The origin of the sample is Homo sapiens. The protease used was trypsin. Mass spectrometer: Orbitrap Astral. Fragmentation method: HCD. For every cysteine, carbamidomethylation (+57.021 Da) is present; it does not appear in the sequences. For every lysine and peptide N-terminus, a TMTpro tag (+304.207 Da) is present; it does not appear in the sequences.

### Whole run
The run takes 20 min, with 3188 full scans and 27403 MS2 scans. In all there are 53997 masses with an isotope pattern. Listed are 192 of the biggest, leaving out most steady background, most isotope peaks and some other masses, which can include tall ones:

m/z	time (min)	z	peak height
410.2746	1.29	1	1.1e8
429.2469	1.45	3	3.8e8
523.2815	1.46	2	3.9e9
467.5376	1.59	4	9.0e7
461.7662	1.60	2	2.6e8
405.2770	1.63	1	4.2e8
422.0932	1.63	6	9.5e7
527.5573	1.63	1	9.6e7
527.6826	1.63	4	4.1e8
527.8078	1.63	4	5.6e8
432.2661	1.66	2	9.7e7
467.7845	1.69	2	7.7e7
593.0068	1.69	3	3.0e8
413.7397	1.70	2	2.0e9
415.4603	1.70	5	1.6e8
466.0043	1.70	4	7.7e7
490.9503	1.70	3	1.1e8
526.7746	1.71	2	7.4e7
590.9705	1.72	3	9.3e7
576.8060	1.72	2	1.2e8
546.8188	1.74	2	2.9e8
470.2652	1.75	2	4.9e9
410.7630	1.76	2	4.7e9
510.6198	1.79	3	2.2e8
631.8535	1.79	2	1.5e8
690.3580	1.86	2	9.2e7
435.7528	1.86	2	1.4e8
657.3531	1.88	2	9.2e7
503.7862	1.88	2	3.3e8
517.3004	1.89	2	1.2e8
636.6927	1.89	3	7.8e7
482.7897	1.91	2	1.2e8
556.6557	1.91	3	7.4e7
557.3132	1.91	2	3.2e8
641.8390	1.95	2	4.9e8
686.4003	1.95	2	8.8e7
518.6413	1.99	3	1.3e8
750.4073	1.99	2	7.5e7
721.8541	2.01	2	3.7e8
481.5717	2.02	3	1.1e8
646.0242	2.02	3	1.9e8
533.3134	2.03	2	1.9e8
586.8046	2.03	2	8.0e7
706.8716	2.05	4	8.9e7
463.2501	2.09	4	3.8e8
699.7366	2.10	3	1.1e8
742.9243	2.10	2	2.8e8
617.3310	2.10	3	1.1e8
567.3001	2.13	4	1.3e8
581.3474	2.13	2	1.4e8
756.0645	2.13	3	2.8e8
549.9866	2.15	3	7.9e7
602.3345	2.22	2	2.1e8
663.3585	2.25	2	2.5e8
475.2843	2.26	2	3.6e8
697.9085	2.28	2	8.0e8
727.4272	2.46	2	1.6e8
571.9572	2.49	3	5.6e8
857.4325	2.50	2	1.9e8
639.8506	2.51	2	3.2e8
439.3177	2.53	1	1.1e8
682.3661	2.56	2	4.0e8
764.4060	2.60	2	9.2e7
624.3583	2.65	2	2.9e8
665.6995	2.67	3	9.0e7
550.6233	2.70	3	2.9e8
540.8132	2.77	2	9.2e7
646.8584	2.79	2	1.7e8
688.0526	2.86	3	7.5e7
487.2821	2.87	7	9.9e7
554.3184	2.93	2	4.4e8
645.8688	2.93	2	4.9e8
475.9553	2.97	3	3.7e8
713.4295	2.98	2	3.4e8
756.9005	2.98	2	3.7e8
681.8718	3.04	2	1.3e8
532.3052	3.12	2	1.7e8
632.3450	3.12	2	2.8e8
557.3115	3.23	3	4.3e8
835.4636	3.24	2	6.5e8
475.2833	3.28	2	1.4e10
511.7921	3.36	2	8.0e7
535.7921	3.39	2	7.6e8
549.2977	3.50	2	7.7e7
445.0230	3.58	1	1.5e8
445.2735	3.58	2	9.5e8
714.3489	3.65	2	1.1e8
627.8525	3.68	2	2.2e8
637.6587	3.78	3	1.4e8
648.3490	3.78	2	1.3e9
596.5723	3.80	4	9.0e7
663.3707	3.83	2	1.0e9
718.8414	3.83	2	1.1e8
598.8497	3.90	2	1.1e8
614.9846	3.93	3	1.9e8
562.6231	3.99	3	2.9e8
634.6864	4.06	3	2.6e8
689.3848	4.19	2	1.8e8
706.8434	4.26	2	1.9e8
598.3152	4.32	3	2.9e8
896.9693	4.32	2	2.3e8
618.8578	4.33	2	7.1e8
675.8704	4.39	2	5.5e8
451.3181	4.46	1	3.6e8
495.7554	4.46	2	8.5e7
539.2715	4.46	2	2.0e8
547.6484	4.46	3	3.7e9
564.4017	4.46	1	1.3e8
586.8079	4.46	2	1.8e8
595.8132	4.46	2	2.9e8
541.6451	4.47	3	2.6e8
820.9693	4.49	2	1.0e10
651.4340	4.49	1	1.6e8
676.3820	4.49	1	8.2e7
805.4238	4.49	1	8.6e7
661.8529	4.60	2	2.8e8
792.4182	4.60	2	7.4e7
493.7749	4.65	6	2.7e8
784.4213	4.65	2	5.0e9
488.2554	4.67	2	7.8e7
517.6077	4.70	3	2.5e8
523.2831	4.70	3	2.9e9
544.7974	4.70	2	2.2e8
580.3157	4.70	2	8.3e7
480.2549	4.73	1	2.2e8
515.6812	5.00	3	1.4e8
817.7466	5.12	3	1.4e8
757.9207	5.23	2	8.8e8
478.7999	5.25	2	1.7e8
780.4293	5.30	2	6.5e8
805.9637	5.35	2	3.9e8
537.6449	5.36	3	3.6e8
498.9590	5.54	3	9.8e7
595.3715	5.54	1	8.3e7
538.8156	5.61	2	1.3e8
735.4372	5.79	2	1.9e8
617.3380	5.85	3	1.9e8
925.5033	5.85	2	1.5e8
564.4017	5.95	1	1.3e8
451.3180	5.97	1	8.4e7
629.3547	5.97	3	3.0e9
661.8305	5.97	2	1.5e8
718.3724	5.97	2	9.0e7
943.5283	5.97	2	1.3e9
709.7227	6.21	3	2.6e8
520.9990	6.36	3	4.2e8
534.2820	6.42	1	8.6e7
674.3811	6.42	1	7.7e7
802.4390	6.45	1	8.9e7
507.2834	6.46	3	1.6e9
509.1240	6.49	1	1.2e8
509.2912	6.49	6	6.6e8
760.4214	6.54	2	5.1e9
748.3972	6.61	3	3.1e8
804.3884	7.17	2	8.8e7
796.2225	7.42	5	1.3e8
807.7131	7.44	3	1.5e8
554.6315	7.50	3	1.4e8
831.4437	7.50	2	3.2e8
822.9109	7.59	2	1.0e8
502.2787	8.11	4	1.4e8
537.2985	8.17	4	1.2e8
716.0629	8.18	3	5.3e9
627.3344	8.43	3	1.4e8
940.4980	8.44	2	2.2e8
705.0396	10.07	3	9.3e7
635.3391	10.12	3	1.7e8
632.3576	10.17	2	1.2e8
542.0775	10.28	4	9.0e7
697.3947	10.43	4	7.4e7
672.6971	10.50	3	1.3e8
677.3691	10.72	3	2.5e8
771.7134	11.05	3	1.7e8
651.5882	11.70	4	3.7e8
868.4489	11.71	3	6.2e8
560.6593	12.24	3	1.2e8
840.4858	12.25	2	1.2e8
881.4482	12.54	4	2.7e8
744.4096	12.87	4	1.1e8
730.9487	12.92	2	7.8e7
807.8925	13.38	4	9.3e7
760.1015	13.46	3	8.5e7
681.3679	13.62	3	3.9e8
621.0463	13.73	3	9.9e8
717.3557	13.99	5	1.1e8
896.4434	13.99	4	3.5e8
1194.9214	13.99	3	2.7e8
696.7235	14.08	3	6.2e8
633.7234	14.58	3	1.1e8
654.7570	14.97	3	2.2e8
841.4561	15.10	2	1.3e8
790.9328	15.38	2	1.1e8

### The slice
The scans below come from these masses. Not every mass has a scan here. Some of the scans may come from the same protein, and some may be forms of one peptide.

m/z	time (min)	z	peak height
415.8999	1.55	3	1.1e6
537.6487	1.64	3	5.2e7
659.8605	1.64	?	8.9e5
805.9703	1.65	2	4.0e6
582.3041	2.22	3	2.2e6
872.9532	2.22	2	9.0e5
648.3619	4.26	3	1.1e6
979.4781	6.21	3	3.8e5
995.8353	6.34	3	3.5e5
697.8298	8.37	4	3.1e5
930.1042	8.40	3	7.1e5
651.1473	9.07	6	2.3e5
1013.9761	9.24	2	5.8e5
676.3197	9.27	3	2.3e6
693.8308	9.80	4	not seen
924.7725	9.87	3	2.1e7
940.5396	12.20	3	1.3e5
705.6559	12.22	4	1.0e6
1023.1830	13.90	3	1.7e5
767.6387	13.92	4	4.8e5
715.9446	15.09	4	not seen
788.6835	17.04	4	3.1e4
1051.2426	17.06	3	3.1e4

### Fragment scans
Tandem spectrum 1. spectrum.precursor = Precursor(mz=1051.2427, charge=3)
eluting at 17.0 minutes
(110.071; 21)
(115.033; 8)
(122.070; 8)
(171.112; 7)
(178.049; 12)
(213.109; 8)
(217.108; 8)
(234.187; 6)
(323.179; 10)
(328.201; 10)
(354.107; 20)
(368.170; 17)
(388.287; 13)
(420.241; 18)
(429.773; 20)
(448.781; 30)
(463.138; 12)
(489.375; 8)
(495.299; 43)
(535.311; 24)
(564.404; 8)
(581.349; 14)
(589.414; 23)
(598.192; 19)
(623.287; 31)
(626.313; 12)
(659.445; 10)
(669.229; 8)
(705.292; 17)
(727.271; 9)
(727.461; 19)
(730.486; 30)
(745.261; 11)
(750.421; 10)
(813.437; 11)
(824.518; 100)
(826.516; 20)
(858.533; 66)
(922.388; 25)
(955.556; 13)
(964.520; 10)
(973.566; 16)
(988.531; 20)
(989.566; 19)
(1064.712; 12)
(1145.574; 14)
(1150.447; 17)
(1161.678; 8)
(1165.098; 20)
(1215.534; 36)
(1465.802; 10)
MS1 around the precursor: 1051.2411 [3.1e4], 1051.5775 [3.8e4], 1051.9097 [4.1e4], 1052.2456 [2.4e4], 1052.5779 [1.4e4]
Possible peptides:
#1 IGIAAQMLGLAQGCFDYTIPYIK (0.90)
Peak identities: 564.404 = y2; 659.445 = b4; 727.461 = y3; 730.486 = b5; 824.518 = y4; 858.533 = b6; 988.531 = y14-NH3++; 989.566 = b7

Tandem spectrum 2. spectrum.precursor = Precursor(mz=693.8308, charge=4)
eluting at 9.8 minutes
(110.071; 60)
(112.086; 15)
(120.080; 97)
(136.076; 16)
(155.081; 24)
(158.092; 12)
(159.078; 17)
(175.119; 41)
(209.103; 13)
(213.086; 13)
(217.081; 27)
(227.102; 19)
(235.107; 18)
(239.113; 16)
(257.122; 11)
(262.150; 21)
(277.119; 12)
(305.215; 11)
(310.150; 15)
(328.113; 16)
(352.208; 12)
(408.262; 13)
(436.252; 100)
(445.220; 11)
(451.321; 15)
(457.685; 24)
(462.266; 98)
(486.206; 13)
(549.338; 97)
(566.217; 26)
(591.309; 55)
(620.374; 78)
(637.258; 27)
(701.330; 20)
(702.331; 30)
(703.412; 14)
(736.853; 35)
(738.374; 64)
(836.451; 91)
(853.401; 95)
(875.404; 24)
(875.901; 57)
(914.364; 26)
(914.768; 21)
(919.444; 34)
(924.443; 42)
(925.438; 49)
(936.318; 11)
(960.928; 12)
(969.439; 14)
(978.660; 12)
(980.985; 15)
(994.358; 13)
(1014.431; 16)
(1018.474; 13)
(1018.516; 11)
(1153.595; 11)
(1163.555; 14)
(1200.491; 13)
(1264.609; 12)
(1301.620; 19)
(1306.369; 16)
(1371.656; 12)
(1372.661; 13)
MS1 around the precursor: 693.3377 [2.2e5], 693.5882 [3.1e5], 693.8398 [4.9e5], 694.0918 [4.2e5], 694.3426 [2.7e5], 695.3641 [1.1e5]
Possible peptides:
#1 MIATDPDDTHAYNVADFESLSR (0.99)
Peak identities: 110.071 = Imm-H; 112.086 = Imm-R-NH3; 120.080 = Imm-F; 136.076 = Imm-Y; 158.092 = y1-NH3; 175.119 = y1; 209.103 = HA internal; 213.086 = DP internal; 217.081 = TD internal; 235.107 = AY internal; 239.113 = TH internal; 262.150 = y2; 277.119 = FE internal; 305.215 = whole tag; 310.150 = THA internal; 328.113 = DPD internal; 408.262 = a1; 436.252 = b1; 462.266 = y4; 486.206 = HAYN internal; 549.338 = b2; 566.217 = PDDTH internal; 591.309 = y5; 620.374 = b3; 637.258 = PDDTHA internal; 701.330 = b10++; 703.412 = b4-H2O; 736.853 = b11++; 738.374 = y6; 836.451 = b5; 853.401 = y7; 875.404 = b13++; 924.443 = y8; 925.438 = y8 13C; 1163.555 = b8; 1264.609 = b9; 1371.656 = y12; 1372.661 = y12 13C

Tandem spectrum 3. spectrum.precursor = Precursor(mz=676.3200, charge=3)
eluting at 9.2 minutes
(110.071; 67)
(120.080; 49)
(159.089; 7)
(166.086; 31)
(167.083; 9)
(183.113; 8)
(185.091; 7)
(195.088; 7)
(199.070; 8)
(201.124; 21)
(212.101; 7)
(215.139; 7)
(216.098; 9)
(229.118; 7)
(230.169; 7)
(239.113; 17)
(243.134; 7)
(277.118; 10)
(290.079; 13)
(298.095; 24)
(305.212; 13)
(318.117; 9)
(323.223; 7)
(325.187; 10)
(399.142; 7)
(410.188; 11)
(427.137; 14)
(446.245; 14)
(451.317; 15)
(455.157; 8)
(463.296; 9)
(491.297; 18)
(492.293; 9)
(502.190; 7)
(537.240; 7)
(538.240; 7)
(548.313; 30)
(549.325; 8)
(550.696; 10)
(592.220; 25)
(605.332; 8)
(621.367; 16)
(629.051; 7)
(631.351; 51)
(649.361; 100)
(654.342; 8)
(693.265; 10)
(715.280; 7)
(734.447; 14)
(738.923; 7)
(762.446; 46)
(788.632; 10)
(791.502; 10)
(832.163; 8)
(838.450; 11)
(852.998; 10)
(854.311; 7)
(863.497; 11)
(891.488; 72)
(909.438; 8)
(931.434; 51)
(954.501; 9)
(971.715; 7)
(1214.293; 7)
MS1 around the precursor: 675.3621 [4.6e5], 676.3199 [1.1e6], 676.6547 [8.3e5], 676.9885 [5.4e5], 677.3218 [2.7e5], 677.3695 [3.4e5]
Possible peptides:
#1 WGTIEVENTTHCEF (0.99)
Peak identities: 110.071 = Imm-H; 120.080 = Imm-F; 159.089 = Imm-W; 166.086 = y1; 201.124 = EV-CO internal; 215.139 = TI internal; 216.098 = NT internal; 229.118 = EV internal; 239.113 = TH internal; 243.134 = IE internal; 277.118 = y2-H2O; 290.079 = CE internal; 298.095 = HC internal; 305.212 = whole tag; 399.142 = THC internal; 427.137 = HCE internal; 455.157 = y3; 463.296 = a1; 491.297 = b1; 548.313 = b2; 592.220 = y4; 621.367 = a3; 631.351 = b3-H2O; 649.361 = b3; 693.265 = y5; 734.447 = a4; 762.446 = b4; 863.497 = a5; 891.488 = b5; 931.434 = b13++

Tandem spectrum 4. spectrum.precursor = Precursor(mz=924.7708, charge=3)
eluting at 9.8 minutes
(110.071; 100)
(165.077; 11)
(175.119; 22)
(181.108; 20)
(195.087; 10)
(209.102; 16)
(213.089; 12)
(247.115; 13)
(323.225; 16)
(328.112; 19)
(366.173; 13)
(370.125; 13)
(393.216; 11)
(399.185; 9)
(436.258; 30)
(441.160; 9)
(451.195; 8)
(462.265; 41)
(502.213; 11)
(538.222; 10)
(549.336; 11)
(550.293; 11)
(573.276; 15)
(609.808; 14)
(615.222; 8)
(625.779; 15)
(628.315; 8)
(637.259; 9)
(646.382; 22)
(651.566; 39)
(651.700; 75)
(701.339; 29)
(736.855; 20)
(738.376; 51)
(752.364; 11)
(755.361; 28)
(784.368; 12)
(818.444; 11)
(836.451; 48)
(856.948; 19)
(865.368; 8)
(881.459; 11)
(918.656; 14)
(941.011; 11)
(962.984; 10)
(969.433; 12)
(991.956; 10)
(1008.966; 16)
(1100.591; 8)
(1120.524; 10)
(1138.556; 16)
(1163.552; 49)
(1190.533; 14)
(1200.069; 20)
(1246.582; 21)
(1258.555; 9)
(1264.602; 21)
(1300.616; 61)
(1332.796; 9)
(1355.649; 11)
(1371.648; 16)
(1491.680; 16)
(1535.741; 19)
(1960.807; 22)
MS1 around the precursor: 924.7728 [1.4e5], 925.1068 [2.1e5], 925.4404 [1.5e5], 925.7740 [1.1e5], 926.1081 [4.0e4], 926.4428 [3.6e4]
The same neutral mass as scan 2, in a different charge state and at about the same time. The peaks in common include scan 2's b8, b9, b10++, b11++, y1, y4, y6 and y12.
Possible peptides:
#1 MIATDPDDTHAYNVADFESLSR (0.90)
Peak identities: 110.071 = Imm-H; 175.119 = y1; 181.108 = HA-CO internal; 209.102 = HA internal; 328.112 = DPD internal; 436.258 = b1; 462.265 = y4; 549.336 = b2; 637.259 = PDDTHA internal; 701.339 = b10++; 736.855 = b11++; 738.376 = y6; 818.444 = b5-H2O; 836.451 = b5; 1008.966 = b16-H2O++; 1120.524 = y10-NH3; 1163.552 = b8; 1190.533 = b19-H2O++; 1246.582 = b9-H2O; 1264.602 = b9; 1300.616 = y11; 1371.648 = y12; 1491.680 = y13-NH3

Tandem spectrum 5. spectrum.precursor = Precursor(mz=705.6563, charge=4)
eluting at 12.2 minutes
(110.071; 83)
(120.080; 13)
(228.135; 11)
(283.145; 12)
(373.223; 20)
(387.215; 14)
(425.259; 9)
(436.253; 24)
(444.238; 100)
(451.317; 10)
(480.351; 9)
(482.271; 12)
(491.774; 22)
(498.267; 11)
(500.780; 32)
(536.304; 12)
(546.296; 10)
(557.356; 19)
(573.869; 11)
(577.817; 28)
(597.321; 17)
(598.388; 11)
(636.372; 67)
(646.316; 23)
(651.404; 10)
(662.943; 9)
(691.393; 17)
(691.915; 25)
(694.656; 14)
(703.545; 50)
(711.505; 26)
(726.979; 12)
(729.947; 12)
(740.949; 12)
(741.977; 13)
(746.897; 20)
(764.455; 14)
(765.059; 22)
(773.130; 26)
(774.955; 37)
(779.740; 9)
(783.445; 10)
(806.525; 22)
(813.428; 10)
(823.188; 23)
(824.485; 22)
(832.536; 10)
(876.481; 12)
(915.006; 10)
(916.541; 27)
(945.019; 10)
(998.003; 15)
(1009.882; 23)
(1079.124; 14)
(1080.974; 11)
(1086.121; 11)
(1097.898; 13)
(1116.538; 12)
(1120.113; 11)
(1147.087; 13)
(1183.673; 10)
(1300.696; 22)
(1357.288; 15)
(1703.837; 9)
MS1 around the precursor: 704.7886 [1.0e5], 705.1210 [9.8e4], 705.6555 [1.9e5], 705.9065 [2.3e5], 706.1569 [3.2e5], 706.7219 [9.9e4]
Possible peptides:
#1 MSLHNLATVFGPTLLRPSEK (0.99)
Peak identities: 110.071 = Imm-H; 120.080 = Imm-F; 387.215 = b4++; 436.253 = b1; 444.238 = b5++; 451.317 = y1; 491.774 = b6-H2O++; 500.780 = b6++; 536.304 = b7++; 573.869 = y7++; 577.817 = b8-H2O++; 636.372 = b3; 764.455 = y4; 774.955 = y11++; 824.485 = y12++; 1183.673 = y19-H2O++

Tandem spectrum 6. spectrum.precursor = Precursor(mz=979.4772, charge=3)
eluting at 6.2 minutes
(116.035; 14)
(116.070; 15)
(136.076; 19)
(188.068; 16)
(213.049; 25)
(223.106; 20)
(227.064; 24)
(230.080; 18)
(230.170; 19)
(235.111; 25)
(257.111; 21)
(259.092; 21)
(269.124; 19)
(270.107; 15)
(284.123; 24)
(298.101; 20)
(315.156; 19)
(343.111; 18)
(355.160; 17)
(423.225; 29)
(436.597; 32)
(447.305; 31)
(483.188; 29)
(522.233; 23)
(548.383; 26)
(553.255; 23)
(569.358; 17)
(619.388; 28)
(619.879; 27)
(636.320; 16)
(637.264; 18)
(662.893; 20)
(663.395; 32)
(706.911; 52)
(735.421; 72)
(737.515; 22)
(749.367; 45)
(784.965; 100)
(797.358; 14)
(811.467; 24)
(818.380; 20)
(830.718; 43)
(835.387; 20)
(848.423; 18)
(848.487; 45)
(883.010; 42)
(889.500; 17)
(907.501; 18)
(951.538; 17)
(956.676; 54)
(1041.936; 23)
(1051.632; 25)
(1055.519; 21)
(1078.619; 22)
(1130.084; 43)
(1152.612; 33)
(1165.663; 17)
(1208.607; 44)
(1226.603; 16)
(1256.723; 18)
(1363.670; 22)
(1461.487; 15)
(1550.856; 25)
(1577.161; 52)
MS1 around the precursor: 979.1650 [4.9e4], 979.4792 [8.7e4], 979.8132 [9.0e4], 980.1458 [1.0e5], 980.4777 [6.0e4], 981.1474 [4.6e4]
Possible peptides:
#1 KVSDVTSSGVQSFDEEEGEANN (0.90)
Peak identities: 116.035 = y1-NH3; 230.080 = y2-NH3; 569.358 = b5++; 619.879 = b6++; 663.395 = b7++; 706.911 = b8++; 735.421 = b9++; 737.515 = b1; 784.965 = b10++; 1208.607 = b17-NH3++

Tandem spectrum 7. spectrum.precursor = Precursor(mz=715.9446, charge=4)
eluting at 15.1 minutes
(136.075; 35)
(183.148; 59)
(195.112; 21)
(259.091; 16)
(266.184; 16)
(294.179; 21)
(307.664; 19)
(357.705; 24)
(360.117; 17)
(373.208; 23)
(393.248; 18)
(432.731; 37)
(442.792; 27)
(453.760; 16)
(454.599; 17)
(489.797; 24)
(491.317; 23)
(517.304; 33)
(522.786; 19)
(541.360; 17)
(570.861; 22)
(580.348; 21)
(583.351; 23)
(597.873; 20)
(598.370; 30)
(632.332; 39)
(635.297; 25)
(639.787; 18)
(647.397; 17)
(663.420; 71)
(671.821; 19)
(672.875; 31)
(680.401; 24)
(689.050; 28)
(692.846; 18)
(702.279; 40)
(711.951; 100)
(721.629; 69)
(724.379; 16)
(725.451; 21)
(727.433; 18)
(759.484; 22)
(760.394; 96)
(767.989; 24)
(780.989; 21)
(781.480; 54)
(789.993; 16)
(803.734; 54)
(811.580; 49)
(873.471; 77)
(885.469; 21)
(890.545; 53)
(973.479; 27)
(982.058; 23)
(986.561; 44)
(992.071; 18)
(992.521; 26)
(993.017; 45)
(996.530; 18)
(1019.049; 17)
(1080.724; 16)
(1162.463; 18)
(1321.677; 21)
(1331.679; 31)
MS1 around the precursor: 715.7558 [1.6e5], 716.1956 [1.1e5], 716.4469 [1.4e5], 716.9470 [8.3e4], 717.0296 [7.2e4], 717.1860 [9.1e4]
Possible peptides:
#1 KFPVDLRLPPVVPLPPPTLR selected as M+1 (0.50)
Peak identities: 442.792 = b2++; 491.317 = b3++; 583.351 = y5; 598.370 = b5++; 680.401 = y6; 780.989 = b8-NH3++; 890.545 = y8

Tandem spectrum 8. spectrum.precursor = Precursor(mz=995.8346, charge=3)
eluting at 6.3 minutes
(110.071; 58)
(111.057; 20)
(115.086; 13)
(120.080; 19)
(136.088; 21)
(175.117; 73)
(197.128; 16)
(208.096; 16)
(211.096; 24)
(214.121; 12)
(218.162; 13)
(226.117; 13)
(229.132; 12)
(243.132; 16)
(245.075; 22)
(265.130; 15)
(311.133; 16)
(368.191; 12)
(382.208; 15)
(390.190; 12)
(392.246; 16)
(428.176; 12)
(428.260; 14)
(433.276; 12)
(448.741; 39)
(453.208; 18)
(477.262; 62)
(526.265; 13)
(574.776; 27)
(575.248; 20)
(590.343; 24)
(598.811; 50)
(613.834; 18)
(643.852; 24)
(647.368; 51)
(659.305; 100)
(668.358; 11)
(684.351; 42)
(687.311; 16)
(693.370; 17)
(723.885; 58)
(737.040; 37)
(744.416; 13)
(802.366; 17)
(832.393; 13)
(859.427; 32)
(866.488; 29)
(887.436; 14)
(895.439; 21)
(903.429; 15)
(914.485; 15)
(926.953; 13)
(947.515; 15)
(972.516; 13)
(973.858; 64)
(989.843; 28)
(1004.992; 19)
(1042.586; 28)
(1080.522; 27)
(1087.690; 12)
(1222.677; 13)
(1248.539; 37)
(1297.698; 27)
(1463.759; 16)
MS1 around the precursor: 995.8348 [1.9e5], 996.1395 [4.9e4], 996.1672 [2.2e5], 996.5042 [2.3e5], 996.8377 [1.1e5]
Possible peptides:
#1 GDIGPP(ox)GPQGPP(ox)GPQGPNGLSIP(ox)GEQGR (0.35)
Peak identities: 175.117 = y1; 382.208 = PNGL internal; 428.176 = P(ox)GEQ internal; 453.208 = P(ox)GPQG internal; 477.262 = b2; 590.343 = b3; 647.368 = b4; 659.305 = y6; 744.416 = b5; 859.427 = y8; 895.439 = y18++; 914.485 = b7; 972.516 = y9; 989.843 = parent-H2O+++; 1463.759 = b13

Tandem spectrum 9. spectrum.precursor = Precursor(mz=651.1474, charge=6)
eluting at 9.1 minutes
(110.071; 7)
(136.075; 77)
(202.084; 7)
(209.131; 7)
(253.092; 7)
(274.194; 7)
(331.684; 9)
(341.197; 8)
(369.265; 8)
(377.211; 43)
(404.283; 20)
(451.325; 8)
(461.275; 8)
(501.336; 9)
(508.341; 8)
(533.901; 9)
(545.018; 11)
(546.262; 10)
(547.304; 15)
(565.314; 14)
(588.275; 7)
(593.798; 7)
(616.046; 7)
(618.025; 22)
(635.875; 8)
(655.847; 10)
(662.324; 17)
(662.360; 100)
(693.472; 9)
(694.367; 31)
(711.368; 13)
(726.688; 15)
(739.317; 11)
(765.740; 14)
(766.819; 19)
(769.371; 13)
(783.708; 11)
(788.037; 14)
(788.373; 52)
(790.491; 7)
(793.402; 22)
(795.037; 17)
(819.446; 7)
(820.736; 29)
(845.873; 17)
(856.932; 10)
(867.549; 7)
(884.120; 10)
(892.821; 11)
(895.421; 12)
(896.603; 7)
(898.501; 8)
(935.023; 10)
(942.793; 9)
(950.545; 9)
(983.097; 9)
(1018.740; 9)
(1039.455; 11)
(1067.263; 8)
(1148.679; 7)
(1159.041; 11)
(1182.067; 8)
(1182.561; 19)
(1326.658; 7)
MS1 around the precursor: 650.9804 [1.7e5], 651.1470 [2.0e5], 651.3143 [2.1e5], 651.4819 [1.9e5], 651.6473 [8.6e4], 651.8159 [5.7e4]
Possible peptides:
#1 VPHDPVALEEHFRDDDEGPVSNQGYMPYLNR selected as M+1 (0.90)
Peak identities: 110.071 = Imm-H; 136.075 = Imm-Y; 202.084 = SN internal; 253.092 = HD internal; 331.684 = y5++; 377.211 = b4++; 404.283 = b1; 501.336 = b2; 565.314 = y4; 662.360 = y5; 769.371 = b17+++; 788.373 = b18+++; 793.402 = y6; 820.736 = b19+++; 1182.067 = b18++; 1182.561 = b18++ 13C

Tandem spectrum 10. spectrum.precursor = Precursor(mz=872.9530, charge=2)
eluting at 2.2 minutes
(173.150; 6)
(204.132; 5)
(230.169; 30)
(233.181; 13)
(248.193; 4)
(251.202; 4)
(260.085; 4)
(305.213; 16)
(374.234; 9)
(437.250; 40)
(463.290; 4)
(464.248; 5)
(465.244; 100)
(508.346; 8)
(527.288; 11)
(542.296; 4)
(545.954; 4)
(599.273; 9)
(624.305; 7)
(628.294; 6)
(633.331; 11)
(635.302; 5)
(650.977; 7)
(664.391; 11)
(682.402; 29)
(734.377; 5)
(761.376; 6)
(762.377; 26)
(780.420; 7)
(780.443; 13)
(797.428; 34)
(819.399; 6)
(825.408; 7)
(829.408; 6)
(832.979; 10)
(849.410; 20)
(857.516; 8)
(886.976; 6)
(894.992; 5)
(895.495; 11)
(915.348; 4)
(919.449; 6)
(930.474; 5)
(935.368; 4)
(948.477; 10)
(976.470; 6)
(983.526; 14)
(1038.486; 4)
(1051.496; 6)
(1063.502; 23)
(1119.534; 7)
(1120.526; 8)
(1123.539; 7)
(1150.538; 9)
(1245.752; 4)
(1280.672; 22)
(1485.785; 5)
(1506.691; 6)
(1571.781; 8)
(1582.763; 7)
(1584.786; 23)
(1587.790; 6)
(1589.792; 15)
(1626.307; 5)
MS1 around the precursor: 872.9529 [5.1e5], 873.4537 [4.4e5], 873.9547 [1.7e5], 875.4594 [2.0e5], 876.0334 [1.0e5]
Possible peptides:
#1 CPAESVDSSGK (0.99)
Peak identities: 305.213 = whole tag; 437.250 = a1; 465.244 = b1; 508.346 = y2; 633.331 = b3; 664.391 = y4-H2O; 682.402 = y4; 734.377 = a4; 762.377 = b4; 780.420 = y5-NH3; 797.428 = y5; 849.410 = b5; 930.474 = b6-H2O; 948.477 = b6; 983.526 = y7; 1063.502 = b7; 1150.538 = b8; 1280.672 = y10

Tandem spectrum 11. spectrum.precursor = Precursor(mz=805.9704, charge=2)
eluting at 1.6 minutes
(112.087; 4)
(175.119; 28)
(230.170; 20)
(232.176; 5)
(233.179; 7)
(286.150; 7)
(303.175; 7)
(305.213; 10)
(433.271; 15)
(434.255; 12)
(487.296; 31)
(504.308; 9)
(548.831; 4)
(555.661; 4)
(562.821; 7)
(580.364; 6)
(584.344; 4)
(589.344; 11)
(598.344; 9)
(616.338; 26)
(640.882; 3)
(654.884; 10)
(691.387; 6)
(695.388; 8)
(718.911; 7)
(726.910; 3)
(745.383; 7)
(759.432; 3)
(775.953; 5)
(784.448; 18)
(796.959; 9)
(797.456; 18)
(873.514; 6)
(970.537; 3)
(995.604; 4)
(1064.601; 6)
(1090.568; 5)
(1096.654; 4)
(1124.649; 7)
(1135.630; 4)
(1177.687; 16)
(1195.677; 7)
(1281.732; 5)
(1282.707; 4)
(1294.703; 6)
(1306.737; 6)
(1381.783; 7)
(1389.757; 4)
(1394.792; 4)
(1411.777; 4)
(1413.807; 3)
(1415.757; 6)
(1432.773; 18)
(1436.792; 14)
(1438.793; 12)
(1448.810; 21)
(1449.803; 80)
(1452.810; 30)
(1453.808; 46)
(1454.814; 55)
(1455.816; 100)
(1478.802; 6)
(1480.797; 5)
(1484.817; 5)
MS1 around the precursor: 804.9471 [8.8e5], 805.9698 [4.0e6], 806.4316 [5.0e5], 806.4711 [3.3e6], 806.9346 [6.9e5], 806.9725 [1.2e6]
Possible peptides:
#1 EKEEAIQR (0.99)
Peak identities: 112.087 = Imm-R-NH3; 175.119 = y1; 286.150 = y2-NH3; 303.175 = y2; 305.213 = whole tag; 434.255 = b1; 487.296 = y4; 562.821 = b4++; 589.344 = y7++; 598.344 = b5++; 616.338 = y5; 654.884 = b6++; 691.387 = KEE internal; 718.911 = b7++; 745.383 = y6; 796.959 = parent-H2O++; 797.456 = parent-NH3++; 995.604 = b3; 1124.649 = b4; 1177.687 = y7; 1195.677 = b5

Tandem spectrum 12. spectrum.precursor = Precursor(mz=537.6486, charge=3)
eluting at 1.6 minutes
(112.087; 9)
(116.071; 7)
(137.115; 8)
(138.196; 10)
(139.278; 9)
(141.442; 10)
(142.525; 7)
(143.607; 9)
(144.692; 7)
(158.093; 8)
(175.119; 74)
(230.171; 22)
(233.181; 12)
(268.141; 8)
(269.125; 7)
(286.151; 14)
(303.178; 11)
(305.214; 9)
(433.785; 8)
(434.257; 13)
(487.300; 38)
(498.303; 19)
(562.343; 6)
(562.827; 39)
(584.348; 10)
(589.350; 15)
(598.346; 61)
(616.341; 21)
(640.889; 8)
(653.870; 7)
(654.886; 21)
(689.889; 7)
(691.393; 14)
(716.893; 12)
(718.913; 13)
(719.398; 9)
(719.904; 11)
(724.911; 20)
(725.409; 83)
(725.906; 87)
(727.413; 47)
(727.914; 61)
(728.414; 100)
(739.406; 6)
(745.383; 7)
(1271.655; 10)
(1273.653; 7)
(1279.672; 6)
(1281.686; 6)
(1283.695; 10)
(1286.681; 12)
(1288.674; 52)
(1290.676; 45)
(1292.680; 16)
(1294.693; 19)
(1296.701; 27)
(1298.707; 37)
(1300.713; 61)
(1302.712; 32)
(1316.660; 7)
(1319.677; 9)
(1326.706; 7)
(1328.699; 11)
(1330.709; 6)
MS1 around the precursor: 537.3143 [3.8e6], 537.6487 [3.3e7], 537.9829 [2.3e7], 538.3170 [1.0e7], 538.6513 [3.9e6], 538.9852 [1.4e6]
The same neutral mass as scan 11, in a different charge state and at about the same time. The peaks in common include scan 11's b6++, b7++, y1, y2, y4, y5, y6 and y7++.
Possible peptides:
#1 EKEEAIQR (0.99)
Peak identities: 112.087 = Imm-R-NH3; 158.093 = y1-NH3; 175.119 = y1; 286.151 = y2-NH3; 303.178 = y2; 305.214 = whole tag; 433.785 = b2++; 434.257 = b1; 487.300 = y4; 498.303 = b3++; 562.827 = b4++; 589.350 = y7++; 598.346 = b5++; 616.341 = y5; 654.886 = b6++; 691.393 = KEE internal; 718.913 = b7++; 745.383 = y6

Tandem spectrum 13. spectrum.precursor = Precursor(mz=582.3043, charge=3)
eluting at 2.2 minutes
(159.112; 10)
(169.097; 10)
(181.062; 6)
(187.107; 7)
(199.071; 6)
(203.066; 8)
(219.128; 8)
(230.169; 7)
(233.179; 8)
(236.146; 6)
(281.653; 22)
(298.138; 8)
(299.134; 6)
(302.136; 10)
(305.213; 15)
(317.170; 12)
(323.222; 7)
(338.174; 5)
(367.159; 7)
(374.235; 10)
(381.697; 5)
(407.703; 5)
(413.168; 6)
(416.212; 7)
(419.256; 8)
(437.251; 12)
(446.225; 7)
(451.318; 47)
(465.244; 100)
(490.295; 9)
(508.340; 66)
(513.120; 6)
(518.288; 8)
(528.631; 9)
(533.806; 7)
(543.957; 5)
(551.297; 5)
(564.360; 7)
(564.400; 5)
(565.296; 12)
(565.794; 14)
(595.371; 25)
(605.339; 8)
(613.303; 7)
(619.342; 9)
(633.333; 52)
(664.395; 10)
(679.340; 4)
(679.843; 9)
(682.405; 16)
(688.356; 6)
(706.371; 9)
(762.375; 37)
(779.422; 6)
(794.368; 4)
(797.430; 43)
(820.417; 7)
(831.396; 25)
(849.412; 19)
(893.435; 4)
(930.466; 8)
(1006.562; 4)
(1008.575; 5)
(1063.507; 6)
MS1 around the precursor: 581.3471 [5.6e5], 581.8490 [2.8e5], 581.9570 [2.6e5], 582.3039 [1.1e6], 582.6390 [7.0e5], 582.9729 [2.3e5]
The same neutral mass as scan 10, at another charge and at about the same time. The peaks in common include that scan's b1, b3, b4, b5, b7, y2, y4 and y5.
Possible peptides:
#1 CPAESVDSSGK (0.99)
Peak identities: 159.112 = SV-CO internal; 169.097 = PA internal; 187.107 = SV internal; 203.066 = DS internal; 298.138 = PAE internal; 302.136 = SVD internal; 305.213 = whole tag; 437.251 = a1; 451.318 = y1; 465.244 = b1; 508.340 = y2; 595.371 = y3; 605.339 = a3; 633.333 = b3; 664.395 = y4-H2O; 682.405 = y4; 762.375 = b4; 779.422 = y5-H2O; 797.430 = y5; 831.396 = b5-H2O; 849.412 = b5; 930.466 = b6-H2O; 1063.507 = b7

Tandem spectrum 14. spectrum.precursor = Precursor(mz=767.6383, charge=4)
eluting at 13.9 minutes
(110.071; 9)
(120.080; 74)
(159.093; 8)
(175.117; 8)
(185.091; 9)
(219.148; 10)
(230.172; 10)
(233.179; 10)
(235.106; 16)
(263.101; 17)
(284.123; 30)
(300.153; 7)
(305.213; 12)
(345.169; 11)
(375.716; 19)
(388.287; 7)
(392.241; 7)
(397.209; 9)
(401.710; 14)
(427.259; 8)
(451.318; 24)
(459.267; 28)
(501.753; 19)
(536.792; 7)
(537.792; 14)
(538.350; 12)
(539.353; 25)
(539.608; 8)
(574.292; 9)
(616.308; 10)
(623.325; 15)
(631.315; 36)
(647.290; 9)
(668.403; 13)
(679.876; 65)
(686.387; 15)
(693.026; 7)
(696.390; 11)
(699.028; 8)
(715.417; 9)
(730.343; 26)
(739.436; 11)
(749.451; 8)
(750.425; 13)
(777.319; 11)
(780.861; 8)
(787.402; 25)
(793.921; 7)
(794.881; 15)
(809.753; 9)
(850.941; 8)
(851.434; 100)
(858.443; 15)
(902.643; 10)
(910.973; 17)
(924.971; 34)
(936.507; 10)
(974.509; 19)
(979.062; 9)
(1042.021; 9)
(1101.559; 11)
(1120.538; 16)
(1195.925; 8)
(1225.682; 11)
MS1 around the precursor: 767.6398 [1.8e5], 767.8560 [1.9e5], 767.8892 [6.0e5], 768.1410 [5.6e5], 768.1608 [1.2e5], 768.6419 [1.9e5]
Possible peptides:
#1 AQALDRDGNLVEDFVFDAGVGDIGNR (0.99)
Peak identities: 120.080 = Imm-F; 175.117 = y1; 235.106 = DF-CO internal; 263.101 = DF internal; 300.153 = ALD internal; 305.213 = whole tag; 459.267 = y4; 537.792 = b7++; 574.292 = y5; 623.325 = b9++; 631.315 = y6; 679.876 = b10++; 787.402 = y8; 793.921 = b12++; 851.434 = b13++; 858.443 = y9; 924.971 = b14++; 974.509 = b15++; 1120.538 = y11

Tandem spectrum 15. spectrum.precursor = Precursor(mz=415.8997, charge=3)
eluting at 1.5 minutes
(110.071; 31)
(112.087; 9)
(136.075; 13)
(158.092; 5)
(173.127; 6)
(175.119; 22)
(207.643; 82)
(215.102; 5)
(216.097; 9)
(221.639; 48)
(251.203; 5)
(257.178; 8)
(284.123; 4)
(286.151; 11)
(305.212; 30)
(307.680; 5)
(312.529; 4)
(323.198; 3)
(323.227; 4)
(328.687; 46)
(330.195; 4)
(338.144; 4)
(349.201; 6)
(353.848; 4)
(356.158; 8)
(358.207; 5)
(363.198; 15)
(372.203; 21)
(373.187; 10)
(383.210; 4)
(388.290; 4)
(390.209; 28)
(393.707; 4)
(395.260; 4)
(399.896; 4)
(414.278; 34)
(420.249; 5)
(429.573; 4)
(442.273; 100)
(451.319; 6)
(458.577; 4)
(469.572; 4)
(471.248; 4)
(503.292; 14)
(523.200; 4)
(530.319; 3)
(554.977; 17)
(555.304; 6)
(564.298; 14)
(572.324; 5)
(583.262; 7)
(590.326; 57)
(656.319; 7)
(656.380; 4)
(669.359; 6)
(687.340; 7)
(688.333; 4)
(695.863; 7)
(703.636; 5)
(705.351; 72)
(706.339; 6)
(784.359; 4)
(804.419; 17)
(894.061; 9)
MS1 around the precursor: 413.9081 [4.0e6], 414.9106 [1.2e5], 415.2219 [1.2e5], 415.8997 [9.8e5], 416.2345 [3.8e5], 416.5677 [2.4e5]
Possible peptides:
#1 HVDSLSQR (0.99)
Peak identities: 110.071 = Imm-H; 112.087 = Imm-R-NH3; 158.092 = y1-NH3; 175.119 = y1; 215.102 = VD internal; 216.097 = SQ internal; 221.639 = b1++; 286.151 = y2-NH3; 305.212 = whole tag; 328.687 = b3++; 363.198 = b4-H2O++; 372.203 = b4++; 390.209 = y3; 393.707 = y7-H2O++; 414.278 = a1; 442.273 = b1; 503.292 = y4; 590.326 = y5; 687.340 = y6-H2O; 705.351 = y6; 804.419 = y7

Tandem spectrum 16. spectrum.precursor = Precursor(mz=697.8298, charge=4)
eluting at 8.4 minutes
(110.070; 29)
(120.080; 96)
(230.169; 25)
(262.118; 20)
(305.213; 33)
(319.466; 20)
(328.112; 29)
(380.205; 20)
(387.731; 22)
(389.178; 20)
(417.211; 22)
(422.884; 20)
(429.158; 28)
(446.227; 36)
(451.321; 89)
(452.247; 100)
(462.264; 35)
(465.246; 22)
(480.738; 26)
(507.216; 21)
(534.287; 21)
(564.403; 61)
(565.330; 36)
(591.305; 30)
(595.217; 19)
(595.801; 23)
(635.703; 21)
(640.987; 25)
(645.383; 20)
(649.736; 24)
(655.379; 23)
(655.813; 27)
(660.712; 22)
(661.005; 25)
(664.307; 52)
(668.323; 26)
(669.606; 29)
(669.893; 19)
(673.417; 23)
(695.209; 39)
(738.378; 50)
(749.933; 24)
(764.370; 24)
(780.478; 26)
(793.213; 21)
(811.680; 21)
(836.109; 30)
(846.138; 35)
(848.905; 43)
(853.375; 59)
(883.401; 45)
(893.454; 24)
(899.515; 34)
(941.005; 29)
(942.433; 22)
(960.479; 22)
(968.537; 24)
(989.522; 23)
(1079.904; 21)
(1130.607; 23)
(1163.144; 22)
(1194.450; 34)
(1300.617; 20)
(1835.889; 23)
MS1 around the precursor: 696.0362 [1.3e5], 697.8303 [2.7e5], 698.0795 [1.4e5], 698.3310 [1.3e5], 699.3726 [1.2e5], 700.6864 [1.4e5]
Against scan 2, the neutral mass is about 16.00 Da heavier. The peaks in common include that scan's y4, y5 and y6. Moved by the same mass, divided by the ion's charge: scan 2's b1 to 452.247, b2 to 565.330, b13++ to 883.401.
Possible peptides:
#1 M(ox)IATDPDDTHAYNVADFESLSR (0.90)
Peak identities: 110.070 = Imm-H; 120.080 = Imm-F; 305.213 = whole tag; 328.112 = DPD internal; 429.158 = TDPD internal; 452.247 = b1; 462.264 = y4; 565.330 = b2; 591.305 = y5; 673.417 = b4-CH4SO; 738.378 = y6; 883.401 = b13++; 1300.617 = y11

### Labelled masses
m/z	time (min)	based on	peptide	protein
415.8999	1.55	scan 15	HVDSLSQR	SEPTIN9
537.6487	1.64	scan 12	EKEEAIQR	FMNL2
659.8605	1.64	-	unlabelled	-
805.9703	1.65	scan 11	EKEEAIQR	FMNL2
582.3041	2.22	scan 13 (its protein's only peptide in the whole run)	CPAESVDSSGK	RAI14 (rests on one peptide)
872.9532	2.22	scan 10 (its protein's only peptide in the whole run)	CPAESVDSSGK	RAI14 (rests on one peptide)
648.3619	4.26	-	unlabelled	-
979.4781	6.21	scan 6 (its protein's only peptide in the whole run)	KVSDVTSSGVQSFDEEEGEANN	FAM131B (rests on one peptide)
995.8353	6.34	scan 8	GDIGPP(ox)GPQGPP(ox)GPQGPNGLSIP(ox)GEQGR (only a guess)	COL12A1, if the peptide is right
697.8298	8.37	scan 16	M(ox)IATDPDDTHAYNVADFESLSR	COL12A1
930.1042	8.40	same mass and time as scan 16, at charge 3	M(ox)IATDPDDTHAYNVADFESLSR	COL12A1
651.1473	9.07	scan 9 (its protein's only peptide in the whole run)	VPHDPVALEEHFRDDDEGPVSNQGYMPYLNR selected as M+1	SWAP70 (rests on one peptide)
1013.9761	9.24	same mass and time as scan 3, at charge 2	WGTIEVENTTHCEF	SEPTIN9
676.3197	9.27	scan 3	WGTIEVENTTHCEF	SEPTIN9
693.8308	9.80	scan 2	MIATDPDDTHAYNVADFESLSR	COL12A1
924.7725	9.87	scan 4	MIATDPDDTHAYNVADFESLSR	COL12A1
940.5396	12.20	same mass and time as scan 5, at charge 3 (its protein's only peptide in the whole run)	MSLHNLATVFGPTLLRPSEK	BCR (rests on one peptide)
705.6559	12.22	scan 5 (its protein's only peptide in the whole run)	MSLHNLATVFGPTLLRPSEK	BCR (rests on one peptide)
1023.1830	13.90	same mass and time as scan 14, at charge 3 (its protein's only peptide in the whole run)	AQALDRDGNLVEDFVFDAGVGDIGNR	L2HGDH (rests on one peptide)
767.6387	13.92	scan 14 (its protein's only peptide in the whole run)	AQALDRDGNLVEDFVFDAGVGDIGNR	L2HGDH (rests on one peptide)
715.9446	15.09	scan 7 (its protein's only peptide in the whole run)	KFPVDLRLPPVVPLPPPTLR selected as M+1 (only a guess)	MYO18A, if the peptide is right (rests on one peptide)
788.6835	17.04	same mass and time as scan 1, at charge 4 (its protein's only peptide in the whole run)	IGIAAQMLGLAQGCFDYTIPYIK	ACADSB (rests on one peptide)
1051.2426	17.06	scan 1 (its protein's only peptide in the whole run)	IGIAAQMLGLAQGCFDYTIPYIK	ACADSB (rests on one peptide)

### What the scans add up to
- Scans 3 and 15: 2 peptides of Septin-9 (SEPTIN9, Q9UHD8). These scans cover residues 77-84 and 520-533 of its 586 residues.